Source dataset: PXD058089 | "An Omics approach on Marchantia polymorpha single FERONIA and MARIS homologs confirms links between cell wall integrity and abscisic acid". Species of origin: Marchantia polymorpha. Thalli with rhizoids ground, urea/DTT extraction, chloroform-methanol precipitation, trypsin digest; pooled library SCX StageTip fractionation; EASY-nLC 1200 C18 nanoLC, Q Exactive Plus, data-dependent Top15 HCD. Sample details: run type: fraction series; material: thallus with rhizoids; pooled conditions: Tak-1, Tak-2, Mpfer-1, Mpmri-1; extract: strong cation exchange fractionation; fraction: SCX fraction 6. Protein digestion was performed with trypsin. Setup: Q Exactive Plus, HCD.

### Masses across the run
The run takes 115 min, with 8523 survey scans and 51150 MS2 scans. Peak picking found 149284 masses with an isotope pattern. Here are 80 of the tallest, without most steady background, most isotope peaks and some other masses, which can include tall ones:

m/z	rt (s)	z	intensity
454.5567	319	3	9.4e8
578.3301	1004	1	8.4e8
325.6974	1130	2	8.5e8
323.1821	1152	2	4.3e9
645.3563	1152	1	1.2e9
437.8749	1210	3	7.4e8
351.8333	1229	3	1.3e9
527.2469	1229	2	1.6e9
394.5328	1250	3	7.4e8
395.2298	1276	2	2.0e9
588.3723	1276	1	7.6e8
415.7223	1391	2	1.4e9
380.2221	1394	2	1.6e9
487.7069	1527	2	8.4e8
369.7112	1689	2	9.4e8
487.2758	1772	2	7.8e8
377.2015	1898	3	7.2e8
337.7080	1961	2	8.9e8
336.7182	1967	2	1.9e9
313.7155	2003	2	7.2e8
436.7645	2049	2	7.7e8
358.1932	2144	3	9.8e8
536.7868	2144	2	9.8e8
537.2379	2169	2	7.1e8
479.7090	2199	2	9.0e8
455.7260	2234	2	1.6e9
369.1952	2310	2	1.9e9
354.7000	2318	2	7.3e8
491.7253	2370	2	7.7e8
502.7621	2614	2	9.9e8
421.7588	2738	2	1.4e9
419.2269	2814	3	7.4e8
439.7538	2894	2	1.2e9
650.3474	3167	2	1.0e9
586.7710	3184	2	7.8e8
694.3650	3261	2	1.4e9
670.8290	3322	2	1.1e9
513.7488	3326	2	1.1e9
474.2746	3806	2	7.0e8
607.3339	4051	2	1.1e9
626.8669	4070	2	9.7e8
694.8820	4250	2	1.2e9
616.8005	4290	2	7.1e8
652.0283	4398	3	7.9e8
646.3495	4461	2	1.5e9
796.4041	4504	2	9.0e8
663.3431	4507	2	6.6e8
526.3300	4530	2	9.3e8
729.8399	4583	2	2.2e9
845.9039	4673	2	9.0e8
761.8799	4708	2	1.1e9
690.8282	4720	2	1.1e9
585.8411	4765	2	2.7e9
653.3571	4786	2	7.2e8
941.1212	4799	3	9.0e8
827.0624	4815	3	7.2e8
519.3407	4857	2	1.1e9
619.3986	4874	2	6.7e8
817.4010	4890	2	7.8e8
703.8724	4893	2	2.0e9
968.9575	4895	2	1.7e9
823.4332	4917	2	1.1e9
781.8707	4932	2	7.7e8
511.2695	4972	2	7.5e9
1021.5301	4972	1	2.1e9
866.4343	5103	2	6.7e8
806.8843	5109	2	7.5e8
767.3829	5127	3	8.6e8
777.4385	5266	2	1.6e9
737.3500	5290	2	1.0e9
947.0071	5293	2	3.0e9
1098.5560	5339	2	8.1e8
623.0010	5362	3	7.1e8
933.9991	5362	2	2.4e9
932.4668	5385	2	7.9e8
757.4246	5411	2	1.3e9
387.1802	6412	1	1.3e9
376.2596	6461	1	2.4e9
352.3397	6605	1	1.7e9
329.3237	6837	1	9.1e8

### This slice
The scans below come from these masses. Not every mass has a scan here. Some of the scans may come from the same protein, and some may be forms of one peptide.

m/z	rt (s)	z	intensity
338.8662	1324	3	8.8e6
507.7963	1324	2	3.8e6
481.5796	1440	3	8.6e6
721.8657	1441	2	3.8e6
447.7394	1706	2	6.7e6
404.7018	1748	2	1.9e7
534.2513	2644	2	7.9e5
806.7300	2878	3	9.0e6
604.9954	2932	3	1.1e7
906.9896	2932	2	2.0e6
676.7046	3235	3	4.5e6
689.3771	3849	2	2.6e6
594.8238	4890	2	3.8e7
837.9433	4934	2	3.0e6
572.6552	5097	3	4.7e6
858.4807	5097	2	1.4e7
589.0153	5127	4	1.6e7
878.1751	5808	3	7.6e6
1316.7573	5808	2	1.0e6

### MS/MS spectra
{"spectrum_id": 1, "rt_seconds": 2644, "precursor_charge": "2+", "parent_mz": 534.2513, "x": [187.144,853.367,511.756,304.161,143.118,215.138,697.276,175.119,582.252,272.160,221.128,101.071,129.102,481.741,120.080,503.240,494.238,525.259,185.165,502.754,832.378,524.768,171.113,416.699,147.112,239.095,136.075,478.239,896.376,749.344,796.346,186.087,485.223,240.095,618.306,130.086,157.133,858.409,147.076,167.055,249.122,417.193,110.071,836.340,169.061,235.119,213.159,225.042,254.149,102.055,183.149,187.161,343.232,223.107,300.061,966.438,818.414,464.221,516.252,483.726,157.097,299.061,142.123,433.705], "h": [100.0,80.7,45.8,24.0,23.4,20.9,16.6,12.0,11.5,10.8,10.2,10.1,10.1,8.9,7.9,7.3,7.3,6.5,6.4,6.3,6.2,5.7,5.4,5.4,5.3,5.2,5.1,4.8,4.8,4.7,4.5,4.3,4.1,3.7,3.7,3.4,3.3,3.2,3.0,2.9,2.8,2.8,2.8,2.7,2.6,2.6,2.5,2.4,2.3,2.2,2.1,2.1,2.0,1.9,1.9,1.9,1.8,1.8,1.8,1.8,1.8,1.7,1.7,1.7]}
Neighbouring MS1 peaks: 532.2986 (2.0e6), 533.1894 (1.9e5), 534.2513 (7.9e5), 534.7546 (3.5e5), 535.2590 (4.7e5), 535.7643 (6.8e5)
Putative IDs: {"TLGVDYDER": "99%"}
From: Prohibitin (MARPO_0040s0040, A0A2R6X2L7)
Fragment assignments:
imm. E 102.055
GV-CO internal 129.102
imm. Y 136.075
LG-CO internal 143.118
GV internal 157.097
LG internal 171.113
y1 175.119
a2 187.144
b2 215.138
b3-H2O 254.149
b3 272.160
y2 304.161
y8²⁺ 483.726
y4 582.252
y5 697.276
y6 796.346
y7-NH3 836.340
y7 853.367

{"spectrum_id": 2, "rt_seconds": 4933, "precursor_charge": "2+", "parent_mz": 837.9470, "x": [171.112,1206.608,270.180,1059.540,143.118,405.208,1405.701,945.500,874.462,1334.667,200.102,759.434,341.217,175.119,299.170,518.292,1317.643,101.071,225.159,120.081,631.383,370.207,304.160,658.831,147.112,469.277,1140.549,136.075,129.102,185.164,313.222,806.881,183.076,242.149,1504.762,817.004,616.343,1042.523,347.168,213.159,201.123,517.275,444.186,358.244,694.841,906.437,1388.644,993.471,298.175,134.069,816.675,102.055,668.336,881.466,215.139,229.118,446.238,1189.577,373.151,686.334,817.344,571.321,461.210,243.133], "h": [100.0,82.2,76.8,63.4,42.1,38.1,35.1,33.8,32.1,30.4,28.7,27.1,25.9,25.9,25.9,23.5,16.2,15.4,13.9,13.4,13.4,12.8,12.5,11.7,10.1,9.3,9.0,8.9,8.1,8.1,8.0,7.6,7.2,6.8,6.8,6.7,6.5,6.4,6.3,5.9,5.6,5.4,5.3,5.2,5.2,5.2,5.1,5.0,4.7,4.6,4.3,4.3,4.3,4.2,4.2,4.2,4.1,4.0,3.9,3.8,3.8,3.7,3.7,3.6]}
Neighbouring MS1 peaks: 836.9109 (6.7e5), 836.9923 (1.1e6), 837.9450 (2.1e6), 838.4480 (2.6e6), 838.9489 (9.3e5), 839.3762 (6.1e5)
Putative IDs: {"AVVAQFNADQLLTER": "99%"}
From: Prohibitin (MARPO_0040s0040, A0A2R6X2L7)
Fragment assignments:
imm. Q 101.071
imm. E 102.055
imm. F 120.081
a2 143.118
b2 171.112
y1 175.119
AQ internal 200.102
LT internal 215.139
QL internal 242.149
b3 270.180
VAQ internal 299.170
y2 304.160
a4 313.222
b4 341.217
AQF internal 347.168
y3 405.208
VAQF internal 446.238
AQFN internal 461.210
b5 469.277
y4 518.292
b6 616.343
y11-H2O²⁺ 658.831
y12-NH3²⁺ 694.841
y6 759.434
y7 874.462
y8 945.500
y9-NH3 1042.523
y9 1059.540
y10-NH3 1189.577
y10 1206.608
y11-NH3 1317.643
y11 1334.667
y12 1405.701
y13 1504.762

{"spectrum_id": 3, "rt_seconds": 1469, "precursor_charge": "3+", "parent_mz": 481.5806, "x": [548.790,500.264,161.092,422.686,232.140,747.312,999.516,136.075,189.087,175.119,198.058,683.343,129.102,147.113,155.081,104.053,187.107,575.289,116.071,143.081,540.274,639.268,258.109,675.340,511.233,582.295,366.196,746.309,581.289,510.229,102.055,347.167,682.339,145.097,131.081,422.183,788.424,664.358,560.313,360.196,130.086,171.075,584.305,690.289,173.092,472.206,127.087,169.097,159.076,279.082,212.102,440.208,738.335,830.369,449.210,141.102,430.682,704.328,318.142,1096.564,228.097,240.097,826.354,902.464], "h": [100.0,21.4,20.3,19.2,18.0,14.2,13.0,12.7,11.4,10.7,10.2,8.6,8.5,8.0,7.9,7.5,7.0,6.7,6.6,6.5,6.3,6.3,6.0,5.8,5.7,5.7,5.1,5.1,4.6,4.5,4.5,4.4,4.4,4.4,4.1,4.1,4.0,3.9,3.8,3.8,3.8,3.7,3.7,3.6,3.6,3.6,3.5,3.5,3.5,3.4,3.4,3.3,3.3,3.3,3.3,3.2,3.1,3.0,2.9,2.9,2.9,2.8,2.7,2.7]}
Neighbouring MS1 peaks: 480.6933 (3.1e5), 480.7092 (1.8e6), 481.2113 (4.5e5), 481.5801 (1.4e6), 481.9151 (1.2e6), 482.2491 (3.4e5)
Putative IDs: {"TSSAPPNLDEQKR": "99%"}
From: Eukaryotic translation initiation factor 4 gamma 2 (AXG93_2145s1300, A0A176VZX5)
Fragment assignments:
imm. E 102.055
SA-CO internal 131.081
AP-CO internal 141.102
SA internal 159.076
a2 161.092
AP internal 169.097
b2-H2O 171.075
y1 175.119
b2 189.087
PN internal 212.102
b3-H2O 258.109
NLDE internal 472.206
y8²⁺ 500.264
y9-NH3²⁺ 540.274
y9²⁺ 548.790
y4 560.313
y10²⁺ 584.305
y5 675.340
y6 788.424
y7 902.464
y8 999.516
y9 1096.564

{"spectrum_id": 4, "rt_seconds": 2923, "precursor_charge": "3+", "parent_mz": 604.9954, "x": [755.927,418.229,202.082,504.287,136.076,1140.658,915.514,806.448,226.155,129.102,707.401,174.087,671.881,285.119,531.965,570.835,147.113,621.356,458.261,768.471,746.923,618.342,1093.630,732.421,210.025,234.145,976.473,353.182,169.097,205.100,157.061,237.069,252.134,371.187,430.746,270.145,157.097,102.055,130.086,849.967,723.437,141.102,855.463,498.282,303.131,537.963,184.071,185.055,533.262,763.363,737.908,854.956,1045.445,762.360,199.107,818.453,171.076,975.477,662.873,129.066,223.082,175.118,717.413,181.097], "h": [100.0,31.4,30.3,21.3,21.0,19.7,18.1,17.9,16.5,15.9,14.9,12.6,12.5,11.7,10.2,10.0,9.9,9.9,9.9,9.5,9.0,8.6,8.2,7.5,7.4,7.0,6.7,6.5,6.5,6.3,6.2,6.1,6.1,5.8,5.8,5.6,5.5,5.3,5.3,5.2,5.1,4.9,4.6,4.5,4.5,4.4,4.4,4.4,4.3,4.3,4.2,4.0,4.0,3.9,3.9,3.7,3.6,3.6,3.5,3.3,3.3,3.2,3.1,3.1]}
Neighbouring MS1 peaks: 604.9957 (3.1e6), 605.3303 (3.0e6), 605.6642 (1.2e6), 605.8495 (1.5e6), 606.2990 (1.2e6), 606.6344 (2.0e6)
Putative IDs: {"NSTPATTPKPTVSLPSSK": "99%"}
From: Eukaryotic translation initiation factor 4 gamma 2 (AXG93_2145s1300, A0A176VZX5)
Fragment assignments:
y1-H2O 129.102
y1-NH3 130.086
PA-CO internal 141.102
y1 147.113
PA internal 169.097
a2 174.087
TP-H2O internal 181.097
b2-H2O 184.071
b2-NH3 185.055
TP internal 199.107
b2 202.082
PK internal 226.155
y2 234.145
TPA-H2O internal 252.134
TPA internal 270.145
b3-H2O 285.119
b3 303.131
y4 418.229
y9²⁺ 458.261
y15³⁺ 504.287
y11²⁺ 570.835
y6 618.342
y12²⁺ 621.356
y13-H2O²⁺ 662.873
y13²⁺ 671.881
y14²⁺ 707.401
y7 717.413
y15-H2O²⁺ 746.923
y15²⁺ 755.927
y16²⁺ 806.448
y8 818.453
y17²⁺ 849.967
y9 915.514
y11 1140.658

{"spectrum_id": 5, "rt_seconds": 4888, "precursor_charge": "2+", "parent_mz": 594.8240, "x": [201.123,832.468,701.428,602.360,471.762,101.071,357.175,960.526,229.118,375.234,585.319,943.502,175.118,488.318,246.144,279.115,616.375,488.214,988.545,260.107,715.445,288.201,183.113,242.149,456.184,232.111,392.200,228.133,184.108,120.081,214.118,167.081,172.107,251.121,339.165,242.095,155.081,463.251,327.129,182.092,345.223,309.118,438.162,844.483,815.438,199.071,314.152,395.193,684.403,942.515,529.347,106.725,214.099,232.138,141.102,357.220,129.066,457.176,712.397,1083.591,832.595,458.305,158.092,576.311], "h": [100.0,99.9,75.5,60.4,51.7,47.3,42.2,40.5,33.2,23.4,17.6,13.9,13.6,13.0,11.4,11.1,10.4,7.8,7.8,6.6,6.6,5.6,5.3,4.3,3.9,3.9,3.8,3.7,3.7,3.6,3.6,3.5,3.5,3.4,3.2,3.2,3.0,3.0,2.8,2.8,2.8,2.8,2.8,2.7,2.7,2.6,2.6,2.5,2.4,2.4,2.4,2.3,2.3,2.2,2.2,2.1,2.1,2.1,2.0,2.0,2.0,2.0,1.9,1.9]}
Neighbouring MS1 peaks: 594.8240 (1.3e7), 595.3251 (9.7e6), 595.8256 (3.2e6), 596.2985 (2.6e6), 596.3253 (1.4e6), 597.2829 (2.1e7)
Putative IDs: {"DLQMVNLSLR": "99%"}
From: Prohibitin (MARPO_0040s0040, A0A2R6X2L7)
Fragment assignments:
imm. Q 101.071
y1-NH3 158.092
y1 175.118
a2 201.123
VN internal 214.118
NL internal 228.133
b2 229.118
QM-CO internal 232.111
LQ internal 242.149
QM internal 260.107
y2 288.201
b3-H2O 339.165
b3 357.175
y3-H2O 357.220
y3 375.234
y8-H2O²⁺ 471.762
b4 488.214
y4 488.318
y5 602.360
y6-NH3 684.403
y6 701.428
y7-NH3 815.438
y7 832.468
y8-H2O 942.515
y8-NH3 943.502
y8 960.526

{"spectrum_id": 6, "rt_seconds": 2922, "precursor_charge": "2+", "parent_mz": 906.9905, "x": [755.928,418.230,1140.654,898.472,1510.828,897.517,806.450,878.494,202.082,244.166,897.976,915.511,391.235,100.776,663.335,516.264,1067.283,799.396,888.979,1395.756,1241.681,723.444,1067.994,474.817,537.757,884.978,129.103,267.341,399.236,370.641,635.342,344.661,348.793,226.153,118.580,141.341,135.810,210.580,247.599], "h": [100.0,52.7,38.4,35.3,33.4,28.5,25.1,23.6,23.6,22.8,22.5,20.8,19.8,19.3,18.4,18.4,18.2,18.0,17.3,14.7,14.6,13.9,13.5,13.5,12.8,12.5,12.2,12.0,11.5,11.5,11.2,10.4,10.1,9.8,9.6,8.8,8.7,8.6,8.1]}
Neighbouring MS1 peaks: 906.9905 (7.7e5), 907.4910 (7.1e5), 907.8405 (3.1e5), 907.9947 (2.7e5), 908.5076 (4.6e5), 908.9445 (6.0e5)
The same neutral mass as scan 4, in a different charge state and at about the same time. Shared peaks include that scan's b2, y4, y9, y11, y15²⁺ and y16²⁺.
Putative IDs: {"NSTPATTPKPTVSLPSSK": "90%"}
From: Eukaryotic translation initiation factor 4 gamma 2 (AXG93_2145s1300, A0A176VZX5)
Fragment assignments:
y1-H2O 129.103
b2 202.082
PK internal 226.153
y4 418.230
y15²⁺ 755.928
y16²⁺ 806.450
y9-H2O 897.517
parent-H2O²⁺ 897.976
b9 898.472
y9 915.511
y11 1140.654
b14 1395.756
y15 1510.828

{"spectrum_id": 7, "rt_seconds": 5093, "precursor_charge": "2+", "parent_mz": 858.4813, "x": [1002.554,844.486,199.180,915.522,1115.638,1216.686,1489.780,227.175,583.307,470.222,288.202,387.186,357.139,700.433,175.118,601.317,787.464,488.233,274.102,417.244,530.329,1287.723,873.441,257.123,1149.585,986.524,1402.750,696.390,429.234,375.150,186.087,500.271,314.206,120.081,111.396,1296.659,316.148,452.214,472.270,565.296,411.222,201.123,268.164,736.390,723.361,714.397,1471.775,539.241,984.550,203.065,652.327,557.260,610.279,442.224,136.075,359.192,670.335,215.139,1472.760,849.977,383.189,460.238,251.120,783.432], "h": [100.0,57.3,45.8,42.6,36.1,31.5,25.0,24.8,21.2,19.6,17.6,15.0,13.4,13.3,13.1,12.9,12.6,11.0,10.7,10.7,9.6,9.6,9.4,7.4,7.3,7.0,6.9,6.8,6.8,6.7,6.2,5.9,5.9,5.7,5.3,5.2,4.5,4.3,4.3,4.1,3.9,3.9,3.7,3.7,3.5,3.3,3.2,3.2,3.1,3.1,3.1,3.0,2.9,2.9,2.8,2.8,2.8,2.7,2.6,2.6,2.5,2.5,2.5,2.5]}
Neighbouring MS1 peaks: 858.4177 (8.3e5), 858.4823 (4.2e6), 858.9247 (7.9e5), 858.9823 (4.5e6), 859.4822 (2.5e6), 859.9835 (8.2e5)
Putative IDs: {"LISDATLSAGSGIIELR": "99%"}
From: Prohibitin (MARPO_0040s0040, A0A2R6X2L7)
Fragment assignments:
y1 175.118
a2 199.180
IS internal 201.123
SD internal 203.065
TL internal 215.139
b2 227.175
SDA internal 274.102
y2 288.202
b3 314.206
ISD internal 316.148
SDAT internal 375.150
ISDA internal 387.186
b4-H2O 411.222
y3 417.244
b4 429.234
b5 500.271
y4 530.329
b6-H2O 583.307
b6 601.317
b7-H2O 696.390
y6 700.433
b7 714.397
y15-H2O²⁺ 736.390
y7 787.464
y8 844.486
y9 915.522
y10-H2O 984.550
y10 1002.554
y11 1115.638
y12 1216.686
y13 1287.723
y14 1402.750
y15-H2O 1471.775
y15-NH3 1472.760
y15 1489.780

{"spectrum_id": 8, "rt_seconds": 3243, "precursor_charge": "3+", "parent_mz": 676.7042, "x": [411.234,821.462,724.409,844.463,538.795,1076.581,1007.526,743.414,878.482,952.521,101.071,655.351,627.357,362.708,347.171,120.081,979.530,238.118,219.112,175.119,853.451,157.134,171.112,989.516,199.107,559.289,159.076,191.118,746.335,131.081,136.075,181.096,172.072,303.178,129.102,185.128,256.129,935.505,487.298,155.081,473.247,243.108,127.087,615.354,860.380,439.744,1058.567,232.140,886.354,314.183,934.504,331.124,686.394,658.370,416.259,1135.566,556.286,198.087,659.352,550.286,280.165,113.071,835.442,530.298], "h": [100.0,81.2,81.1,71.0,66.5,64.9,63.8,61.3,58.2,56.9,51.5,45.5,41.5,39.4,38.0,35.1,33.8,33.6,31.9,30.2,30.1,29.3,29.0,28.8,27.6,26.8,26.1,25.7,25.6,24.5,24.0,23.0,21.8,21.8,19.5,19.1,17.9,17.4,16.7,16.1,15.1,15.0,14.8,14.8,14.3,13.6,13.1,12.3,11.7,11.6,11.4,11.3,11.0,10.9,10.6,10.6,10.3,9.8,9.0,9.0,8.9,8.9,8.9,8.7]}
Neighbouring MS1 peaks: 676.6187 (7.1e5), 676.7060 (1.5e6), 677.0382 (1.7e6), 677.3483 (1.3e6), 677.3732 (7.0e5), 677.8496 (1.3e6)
Putative IDs: {"GNAANKVPTVPTGPPPGQVAR": "99%"}
From: Eukaryotic translation initiation factor 4 gamma 2 (AXG93_2145s1300, A0A176VZX5)
Fragment assignments:
imm. Q 101.071
GP-CO internal 127.087
TG-CO internal 131.081
GP internal 155.081
TG internal 159.076
VA internal 171.112
b2 172.072
y1 175.119
PT-H2O internal 181.096
PT internal 199.107
PTG-H2O internal 238.118
b3 243.108
PTG internal 256.129
y6²⁺ 314.183
y7²⁺ 362.708
y8²⁺ 411.234
y9²⁺ 439.744
y11²⁺ 538.795
b6 556.286
y6 627.357
b7 655.351
y7 724.409
y8 821.462
b9-H2O 835.442
b9 853.451
y9 878.482
b10-H2O 934.504
b10 952.521
y10 979.530
y11-H2O 1058.567
y11 1076.581
Likely also present: FAQYTGAQAIAGR (2+), giving b2 219.112, y2 232.140, y3 303.178, b3 347.171, y4 416.259, y5 487.298, y6 615.354, y7 686.394, y8 743.414, y9 844.463, y10 1007.526

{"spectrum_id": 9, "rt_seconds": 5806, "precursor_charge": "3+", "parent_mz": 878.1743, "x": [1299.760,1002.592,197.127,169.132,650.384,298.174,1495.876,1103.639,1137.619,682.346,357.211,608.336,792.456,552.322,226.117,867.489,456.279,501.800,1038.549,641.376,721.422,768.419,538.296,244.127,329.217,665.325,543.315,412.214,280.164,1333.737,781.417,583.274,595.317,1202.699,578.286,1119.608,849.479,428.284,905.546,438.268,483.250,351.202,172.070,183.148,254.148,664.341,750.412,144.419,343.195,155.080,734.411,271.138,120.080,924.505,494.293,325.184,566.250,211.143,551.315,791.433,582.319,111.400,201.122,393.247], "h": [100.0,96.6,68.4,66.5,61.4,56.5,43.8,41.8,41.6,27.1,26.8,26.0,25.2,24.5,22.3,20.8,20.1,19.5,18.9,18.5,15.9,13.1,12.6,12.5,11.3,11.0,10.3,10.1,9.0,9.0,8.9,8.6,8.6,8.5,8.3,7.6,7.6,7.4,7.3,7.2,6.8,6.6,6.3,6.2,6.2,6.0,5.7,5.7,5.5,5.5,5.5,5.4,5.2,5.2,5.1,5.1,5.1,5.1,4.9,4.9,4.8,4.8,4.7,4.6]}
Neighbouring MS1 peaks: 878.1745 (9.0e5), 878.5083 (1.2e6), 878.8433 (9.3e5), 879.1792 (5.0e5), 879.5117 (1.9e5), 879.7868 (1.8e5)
Putative IDs: {"ATALVSGPAVGNVPVPVTPIAIGSLGFK": "99%"}
From: Eukaryotic translation initiation factor 4 gamma 2 (AXG93_2145s1300, A0A176VZX5)
Fragment assignments:
imm. F 120.080
b2-H2O 155.080
VP-CO internal 169.132
GN internal 172.070
PI-CO internal 183.148
VP internal 197.127
VT internal 201.122
PI internal 211.143
b3-H2O 226.117
b3 244.127
VGN internal 271.138
PVT-H2O internal 280.164
PVT internal 298.174
GPAV internal 325.184
a4 329.217
y3 351.202
b4 357.211
VPVP internal 393.247
a5 428.284
b5-H2O 438.268
b5 456.279
PVPVT internal 494.293
y10²⁺ 501.800
PAVGNV internal 538.296
b6 543.315
y5 551.315
y11²⁺ 552.322
b7-H2O 582.319
y6 608.336
y13-H2O²⁺ 641.376
y13²⁺ 650.384
y7 721.422
b9-H2O 750.412
b9 768.419
y8 792.456
b10-H2O 849.479
b10 867.489
y9 905.546
b11 924.505
y10 1002.592
b12 1038.549
y11 1103.639
b13-H2O 1119.608
b13 1137.619
y12 1202.699
y13 1299.760
b15 1333.737
y15 1495.876

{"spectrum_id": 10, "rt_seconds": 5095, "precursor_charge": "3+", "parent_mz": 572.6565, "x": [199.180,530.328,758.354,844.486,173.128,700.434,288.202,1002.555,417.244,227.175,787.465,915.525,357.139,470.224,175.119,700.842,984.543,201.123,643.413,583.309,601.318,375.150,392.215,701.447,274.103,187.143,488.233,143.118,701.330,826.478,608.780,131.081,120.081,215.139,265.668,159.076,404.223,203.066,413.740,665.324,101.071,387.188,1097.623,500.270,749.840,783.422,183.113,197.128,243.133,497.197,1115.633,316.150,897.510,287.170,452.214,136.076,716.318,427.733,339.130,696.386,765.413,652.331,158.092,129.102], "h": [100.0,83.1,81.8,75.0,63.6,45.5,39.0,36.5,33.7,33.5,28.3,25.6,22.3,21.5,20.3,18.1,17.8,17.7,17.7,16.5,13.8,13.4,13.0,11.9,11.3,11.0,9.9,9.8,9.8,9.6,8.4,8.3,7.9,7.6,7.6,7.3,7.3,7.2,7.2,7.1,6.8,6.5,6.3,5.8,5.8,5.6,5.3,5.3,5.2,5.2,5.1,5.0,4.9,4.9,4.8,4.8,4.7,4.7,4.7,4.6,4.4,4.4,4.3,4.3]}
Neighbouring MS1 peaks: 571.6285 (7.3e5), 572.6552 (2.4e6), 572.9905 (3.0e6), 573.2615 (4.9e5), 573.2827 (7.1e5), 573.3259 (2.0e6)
Same neutral mass as scan 7, in a different charge state and at about the same time. Shared peaks include scan 7's y3, y4, y6, y7, y8, y9, y10 and y11.
Putative IDs: {"LISDATLSAGSGIIELR": "99%"}
From: Prohibitin (MARPO_0040s0040, A0A2R6X2L7)
Fragment assignments:
SA-CO internal 131.081
y1-NH3 158.092
SA internal 159.076
IS-CO internal 173.128
y1 175.119
IS-H2O internal 183.113
TL-CO internal 187.143
TL-H2O internal 197.128
a2 199.180
IS internal 201.123
SD internal 203.066
TL internal 215.139
b2 227.175
IE internal 243.133
y4²⁺ 265.668
SDA internal 274.103
y2 288.202
ISD internal 316.150
SDAT internal 375.150
ISDA internal 387.188
y8-H2O²⁺ 413.740
y3 417.244
b5 500.270
y4 530.328
b6-H2O 583.309
b6 601.318
y5 643.413
b7-H2O 696.386
y6 700.434
b8-H2O 783.422
y7 787.465
y8-H2O 826.478
y8 844.486
y9-H2O 897.510
y9 915.525
y10-H2O 984.543
y10 1002.555
y11-H2O 1097.623
y11 1115.633

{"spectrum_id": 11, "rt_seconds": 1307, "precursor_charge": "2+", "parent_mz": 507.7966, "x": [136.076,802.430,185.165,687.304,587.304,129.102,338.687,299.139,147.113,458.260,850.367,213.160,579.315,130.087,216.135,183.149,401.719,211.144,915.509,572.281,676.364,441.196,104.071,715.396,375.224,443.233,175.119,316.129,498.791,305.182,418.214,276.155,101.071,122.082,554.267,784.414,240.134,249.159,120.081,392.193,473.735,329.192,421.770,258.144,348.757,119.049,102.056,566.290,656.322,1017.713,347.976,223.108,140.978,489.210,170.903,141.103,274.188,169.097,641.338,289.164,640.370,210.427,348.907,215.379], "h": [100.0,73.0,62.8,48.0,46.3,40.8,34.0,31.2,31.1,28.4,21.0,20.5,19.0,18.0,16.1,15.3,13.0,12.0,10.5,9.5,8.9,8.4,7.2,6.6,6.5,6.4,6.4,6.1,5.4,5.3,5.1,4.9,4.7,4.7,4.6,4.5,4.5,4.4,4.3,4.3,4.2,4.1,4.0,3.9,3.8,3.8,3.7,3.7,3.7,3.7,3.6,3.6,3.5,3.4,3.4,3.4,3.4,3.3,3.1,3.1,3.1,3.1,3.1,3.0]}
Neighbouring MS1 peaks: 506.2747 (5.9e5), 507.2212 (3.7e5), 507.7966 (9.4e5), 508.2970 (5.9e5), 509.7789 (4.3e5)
Putative IDs: {"VLSKPDVEK": "99%"}
From: Prohibitin (MARPO_0040s0040, A0A2R6X2L7)
Fragment assignments:
imm. E 102.056
y1-H2O 129.102
y1-NH3 130.087
y1 147.113
a2 185.165
b2 213.160
y2-H2O 258.144
y2 276.155
y3 375.224
y7²⁺ 401.719
PDVE internal 441.196
y8²⁺ 458.260
parent-H2O²⁺ 498.791
y5 587.304
b6 640.370
y6 715.396
y7-H2O 784.414
y7 802.430
y8 915.509

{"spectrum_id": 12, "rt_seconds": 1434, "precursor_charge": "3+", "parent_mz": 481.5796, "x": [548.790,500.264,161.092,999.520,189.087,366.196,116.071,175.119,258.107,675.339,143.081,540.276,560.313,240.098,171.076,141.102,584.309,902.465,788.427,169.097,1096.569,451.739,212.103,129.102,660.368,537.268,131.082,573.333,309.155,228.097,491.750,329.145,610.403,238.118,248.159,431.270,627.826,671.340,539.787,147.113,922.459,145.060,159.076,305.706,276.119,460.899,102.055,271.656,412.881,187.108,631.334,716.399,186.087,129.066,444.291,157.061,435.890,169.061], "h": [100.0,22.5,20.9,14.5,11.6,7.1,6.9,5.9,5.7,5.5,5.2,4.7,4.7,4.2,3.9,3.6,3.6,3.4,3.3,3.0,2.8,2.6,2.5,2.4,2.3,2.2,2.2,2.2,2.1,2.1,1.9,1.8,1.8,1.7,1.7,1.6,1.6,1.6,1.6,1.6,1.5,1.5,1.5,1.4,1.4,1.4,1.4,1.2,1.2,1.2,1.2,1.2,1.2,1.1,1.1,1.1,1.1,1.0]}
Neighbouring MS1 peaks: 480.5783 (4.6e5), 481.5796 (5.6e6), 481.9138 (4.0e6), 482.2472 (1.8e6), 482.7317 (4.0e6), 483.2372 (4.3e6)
The same precursor as scan 3. Shared peaks include that scan's y5, y6, y7, y8, y8²⁺, y9, y9²⁺ and y10²⁺.
Putative IDs: {"TSSAPPNLDEQKR": "99%"}
From: Eukaryotic translation initiation factor 4 gamma 2 (AXG93_2145s1300, A0A176VZX5)
Fragment assignments:
imm. E 102.055
SA-CO internal 131.082
AP-CO internal 141.102
SA internal 159.076
a2 161.092
AP internal 169.097
b2-H2O 171.076
y1 175.119
b2 189.087
PN internal 212.103
b3-H2O 258.107
y4-H2O²⁺ 271.656
b3 276.119
PPN internal 309.155
b4-H2O 329.145
y3 431.270
y7²⁺ 451.739
y8-NH3²⁺ 491.750
y8²⁺ 500.264
PPNLD internal 537.268
y9-H2O²⁺ 539.787
y9-NH3²⁺ 540.276
y9²⁺ 548.790
y4 560.313
y10²⁺ 584.309
y11²⁺ 627.826
y12²⁺ 671.340
y5 675.339
y6 788.427
y7 902.465
y8 999.520
y9 1096.569

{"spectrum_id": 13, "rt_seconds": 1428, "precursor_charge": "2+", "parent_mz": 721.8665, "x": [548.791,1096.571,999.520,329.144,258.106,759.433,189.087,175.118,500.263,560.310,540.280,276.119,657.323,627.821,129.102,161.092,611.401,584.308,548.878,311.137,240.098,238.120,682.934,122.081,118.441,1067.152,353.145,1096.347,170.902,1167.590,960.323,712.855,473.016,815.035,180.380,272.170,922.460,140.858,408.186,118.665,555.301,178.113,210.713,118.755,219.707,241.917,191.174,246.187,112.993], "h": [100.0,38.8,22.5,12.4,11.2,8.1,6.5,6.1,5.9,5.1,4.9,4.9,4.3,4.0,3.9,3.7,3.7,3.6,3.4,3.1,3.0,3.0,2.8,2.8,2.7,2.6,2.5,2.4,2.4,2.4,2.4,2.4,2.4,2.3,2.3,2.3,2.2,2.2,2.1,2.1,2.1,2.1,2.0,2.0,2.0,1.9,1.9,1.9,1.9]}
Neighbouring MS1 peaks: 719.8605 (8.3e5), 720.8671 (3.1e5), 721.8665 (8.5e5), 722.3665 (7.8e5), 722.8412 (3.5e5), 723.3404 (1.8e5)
The same neutral mass as scan 12, at another charge and at about the same time. Recurring here: that scan's y1, y4, y8, y8²⁺, y9, y9²⁺, y10²⁺ and y11²⁺.
Putative IDs: {"TSSAPPNLDEQKR": "99%"}
From: Eukaryotic translation initiation factor 4 gamma 2 (AXG93_2145s1300, A0A176VZX5)
Fragment assignments:
a2 161.092
y1 175.118
b2 189.087
b3-H2O 258.106
b3 276.119
b4-H2O 329.144
y8²⁺ 500.263
y9-NH3²⁺ 540.280
y9²⁺ 548.791
y4 560.310
y10²⁺ 584.308
y11²⁺ 627.821
parent-H2O²⁺ 712.855
y8 999.520
y9 1096.571

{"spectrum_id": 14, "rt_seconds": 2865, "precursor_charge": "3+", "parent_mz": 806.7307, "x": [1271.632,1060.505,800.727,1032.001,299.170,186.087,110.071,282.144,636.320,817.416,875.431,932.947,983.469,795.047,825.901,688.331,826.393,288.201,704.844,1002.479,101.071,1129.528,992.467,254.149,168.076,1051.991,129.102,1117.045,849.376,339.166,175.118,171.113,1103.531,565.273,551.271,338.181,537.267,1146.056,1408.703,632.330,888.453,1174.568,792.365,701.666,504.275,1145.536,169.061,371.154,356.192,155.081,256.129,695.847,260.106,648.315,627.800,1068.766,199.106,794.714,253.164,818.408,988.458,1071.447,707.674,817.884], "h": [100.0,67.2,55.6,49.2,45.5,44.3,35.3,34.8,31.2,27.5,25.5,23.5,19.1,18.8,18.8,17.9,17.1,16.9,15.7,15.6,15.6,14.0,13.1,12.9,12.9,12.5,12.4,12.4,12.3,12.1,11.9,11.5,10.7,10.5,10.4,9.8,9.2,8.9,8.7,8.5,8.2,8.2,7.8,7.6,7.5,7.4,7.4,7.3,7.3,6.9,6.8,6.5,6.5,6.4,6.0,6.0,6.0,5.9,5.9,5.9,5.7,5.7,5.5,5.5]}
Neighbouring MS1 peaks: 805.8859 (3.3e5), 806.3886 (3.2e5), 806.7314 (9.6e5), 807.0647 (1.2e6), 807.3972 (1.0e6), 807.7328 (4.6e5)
Putative IDs: {"QGLGPTDVNQHPATNAGQQSEIR": "99%"}
From: Eukaryotic translation initiation factor 4 gamma 2 (AXG93_2145s1300, A0A176VZX5)
Fragment assignments:
a1 101.071
imm. H 110.071
GP internal 155.081
b2-H2O 168.076
b2-NH3 169.061
GL internal 171.113
y1 175.118
b2 186.087
PT internal 199.106
GPT internal 256.129
b3-NH3 282.144
y2 288.201
b3 299.170
b4-H2O 338.181
b4-NH3 339.166
b4 356.192
GPTD internal 371.154
y4 504.275
b6-NH3 537.267
b11-H2O²⁺ 565.273
y12-NH3²⁺ 627.800
y5 632.330
y12²⁺ 636.320
y13-H2O²⁺ 695.847
y13²⁺ 704.844
parent-H2O³⁺ 800.727
y7 817.416
y15²⁺ 825.901
y16²⁺ 875.431
y8 888.453
y17²⁺ 932.947
y18²⁺ 983.469
b10-H2O 992.467
y9 1002.479
y19²⁺ 1032.001
y20-NH3²⁺ 1051.991
y20²⁺ 1060.505
y10 1103.531
y21²⁺ 1117.045
b11-H2O 1129.528
y11 1174.568
y12 1271.632
y13 1408.703

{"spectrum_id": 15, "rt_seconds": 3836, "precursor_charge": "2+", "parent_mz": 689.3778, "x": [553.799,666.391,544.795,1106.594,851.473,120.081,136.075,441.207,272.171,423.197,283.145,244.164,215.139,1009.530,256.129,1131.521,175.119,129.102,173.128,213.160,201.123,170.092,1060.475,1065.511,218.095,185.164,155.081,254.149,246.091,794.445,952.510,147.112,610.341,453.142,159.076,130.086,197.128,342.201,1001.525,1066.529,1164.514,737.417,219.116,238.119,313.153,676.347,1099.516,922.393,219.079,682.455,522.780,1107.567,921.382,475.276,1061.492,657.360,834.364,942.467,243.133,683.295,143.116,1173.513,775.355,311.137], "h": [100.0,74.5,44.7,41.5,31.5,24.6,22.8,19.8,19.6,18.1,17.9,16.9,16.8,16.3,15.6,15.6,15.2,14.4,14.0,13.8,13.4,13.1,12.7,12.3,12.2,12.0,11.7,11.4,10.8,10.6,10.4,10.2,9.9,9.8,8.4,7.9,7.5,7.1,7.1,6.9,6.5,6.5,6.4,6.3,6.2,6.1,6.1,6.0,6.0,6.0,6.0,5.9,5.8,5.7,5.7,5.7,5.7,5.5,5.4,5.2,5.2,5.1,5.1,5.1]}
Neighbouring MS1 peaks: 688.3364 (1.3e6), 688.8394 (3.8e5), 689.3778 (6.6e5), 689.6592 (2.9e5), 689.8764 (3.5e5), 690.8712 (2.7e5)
Putative IDs: {"ASLPGTGGAPPSIPR": "99%"}
From: Eukaryotic translation initiation factor 4 gamma 2 (AXG93_2145s1300, A0A176VZX5)
Fragment assignments:
PG internal 155.081
b2 159.076
SL-CO internal 173.128
y1 175.119
SL internal 201.123
PGT-H2O internal 238.119
a3 244.164
b3-H2O 254.149
PGT internal 256.129
y2 272.171
PGTGGA internal 441.207
y12-H2O²⁺ 544.795
y12²⁺ 553.799
y13²⁺ 610.341
y6 666.391
y7 737.417
y8 794.445
y9 851.473
y10 952.510
y11 1009.530
b13 1106.594

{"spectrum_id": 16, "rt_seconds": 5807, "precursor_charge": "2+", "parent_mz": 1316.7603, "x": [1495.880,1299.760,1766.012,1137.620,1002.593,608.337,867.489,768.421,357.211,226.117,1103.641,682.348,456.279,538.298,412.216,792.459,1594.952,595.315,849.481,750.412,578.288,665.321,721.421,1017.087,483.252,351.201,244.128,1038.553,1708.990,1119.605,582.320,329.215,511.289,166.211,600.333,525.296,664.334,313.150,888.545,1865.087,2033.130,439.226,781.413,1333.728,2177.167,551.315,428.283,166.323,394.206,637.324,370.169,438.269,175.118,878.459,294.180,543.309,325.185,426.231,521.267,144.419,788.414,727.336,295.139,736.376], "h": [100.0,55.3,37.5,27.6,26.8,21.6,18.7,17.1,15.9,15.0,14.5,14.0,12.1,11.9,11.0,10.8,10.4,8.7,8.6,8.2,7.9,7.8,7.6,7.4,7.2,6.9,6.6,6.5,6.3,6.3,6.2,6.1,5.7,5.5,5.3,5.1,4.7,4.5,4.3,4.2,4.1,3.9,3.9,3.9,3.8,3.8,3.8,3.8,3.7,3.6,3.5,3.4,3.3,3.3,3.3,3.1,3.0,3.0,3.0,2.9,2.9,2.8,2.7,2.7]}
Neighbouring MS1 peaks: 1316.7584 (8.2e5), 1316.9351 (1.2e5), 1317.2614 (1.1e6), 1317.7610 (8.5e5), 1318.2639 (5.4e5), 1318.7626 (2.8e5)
The same neutral mass as scan 9, in a different charge state and at about the same time. Recurring here: that scan's y5, y6, y7, y8, y10, y11, y13 and y15.
Putative IDs: {"ATALVSGPAVGNVPVPVTPIAIGSLGFK": "99%"}
From: Eukaryotic translation initiation factor 4 gamma 2 (AXG93_2145s1300, A0A176VZX5)
Fragment assignments:
b3-H2O 226.117
b3 244.128
y2 294.180
SGPA internal 313.150
GPAV internal 325.185
a4 329.215
y3 351.201
b4 357.211
a5 428.283
b5-H2O 438.269
PAVGN internal 439.226
b5 456.279
b6-H2O 525.296
PAVGNV internal 538.298
b6 543.309
y5 551.315
b7-H2O 582.320
b7 600.333
y6 608.337
y7 721.421
b9-H2O 750.412
b9 768.421
y8 792.459
b10-H2O 849.481
b10 867.489
y10 1002.593
y21²⁺ 1017.087
b12 1038.553
y11 1103.641
b13-H2O 1119.605
b13 1137.620
y13 1299.760
b15 1333.728
y15 1495.880
y16 1594.952
y17 1708.990
y18 1766.012
y19 1865.087

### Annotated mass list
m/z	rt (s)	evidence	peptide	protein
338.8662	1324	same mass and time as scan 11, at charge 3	VLSKPDVEK	Prohibitin (A0A2R6X2L7)
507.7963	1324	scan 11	VLSKPDVEK	Prohibitin (A0A2R6X2L7)
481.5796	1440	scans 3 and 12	TSSAPPNLDEQKR	Eukaryotic translation initiation factor 4 gamma 2 (A0A176VZX5)
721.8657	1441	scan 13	TSSAPPNLDEQKR	Eukaryotic translation initiation factor 4 gamma 2 (A0A176VZX5)
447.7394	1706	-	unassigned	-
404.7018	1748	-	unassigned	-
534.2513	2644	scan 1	TLGVDYDER	Prohibitin (A0A2R6X2L7)
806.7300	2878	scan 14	QGLGPTDVNQHPATNAGQQSEIR	Eukaryotic translation initiation factor 4 gamma 2 (A0A176VZX5)
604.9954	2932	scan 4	NSTPATTPKPTVSLPSSK	Eukaryotic translation initiation factor 4 gamma 2 (A0A176VZX5)
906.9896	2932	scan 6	NSTPATTPKPTVSLPSSK	Eukaryotic translation initiation factor 4 gamma 2 (A0A176VZX5)
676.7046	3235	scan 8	GNAANKVPTVPTGPPPGQVAR	Eukaryotic translation initiation factor 4 gamma 2 (A0A176VZX5)
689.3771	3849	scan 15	ASLPGTGGAPPSIPR	Eukaryotic translation initiation factor 4 gamma 2 (A0A176VZX5)
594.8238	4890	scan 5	DLQMVNLSLR	Prohibitin (A0A2R6X2L7)
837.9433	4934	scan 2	AVVAQFNADQLLTER	Prohibitin (A0A2R6X2L7)
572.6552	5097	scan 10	LISDATLSAGSGIIELR	Prohibitin (A0A2R6X2L7)
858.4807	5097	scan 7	LISDATLSAGSGIIELR	Prohibitin (A0A2R6X2L7)
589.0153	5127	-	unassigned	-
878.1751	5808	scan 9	ATALVSGPAVGNVPVPVTPIAIGSLGFK	Eukaryotic translation initiation factor 4 gamma 2 (A0A176VZX5)
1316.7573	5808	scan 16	ATALVSGPAVGNVPVPVTPIAIGSLGFK	Eukaryotic translation initiation factor 4 gamma 2 (A0A176VZX5)

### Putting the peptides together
- Scans 1, 2, 5, 7, 10 and 11: 5 peptides of Prohibitin (MARPO_0040s0040, A0A2R6X2L7). These scans cover residues 85-103, 110-118, 130-144 and 224-240 of its 279 residues.
- Scans 3, 4, 6, 8, 9, 12, 13, 14, 15 and 16: 6 peptides of Eukaryotic translation initiation factor 4 gamma 2 (AXG93_2145s1300, A0A176VZX5). These scans cover residues 133-155, 161-175, 254-266, 276-296, 731-758 and 824-841 of its 2629 residues.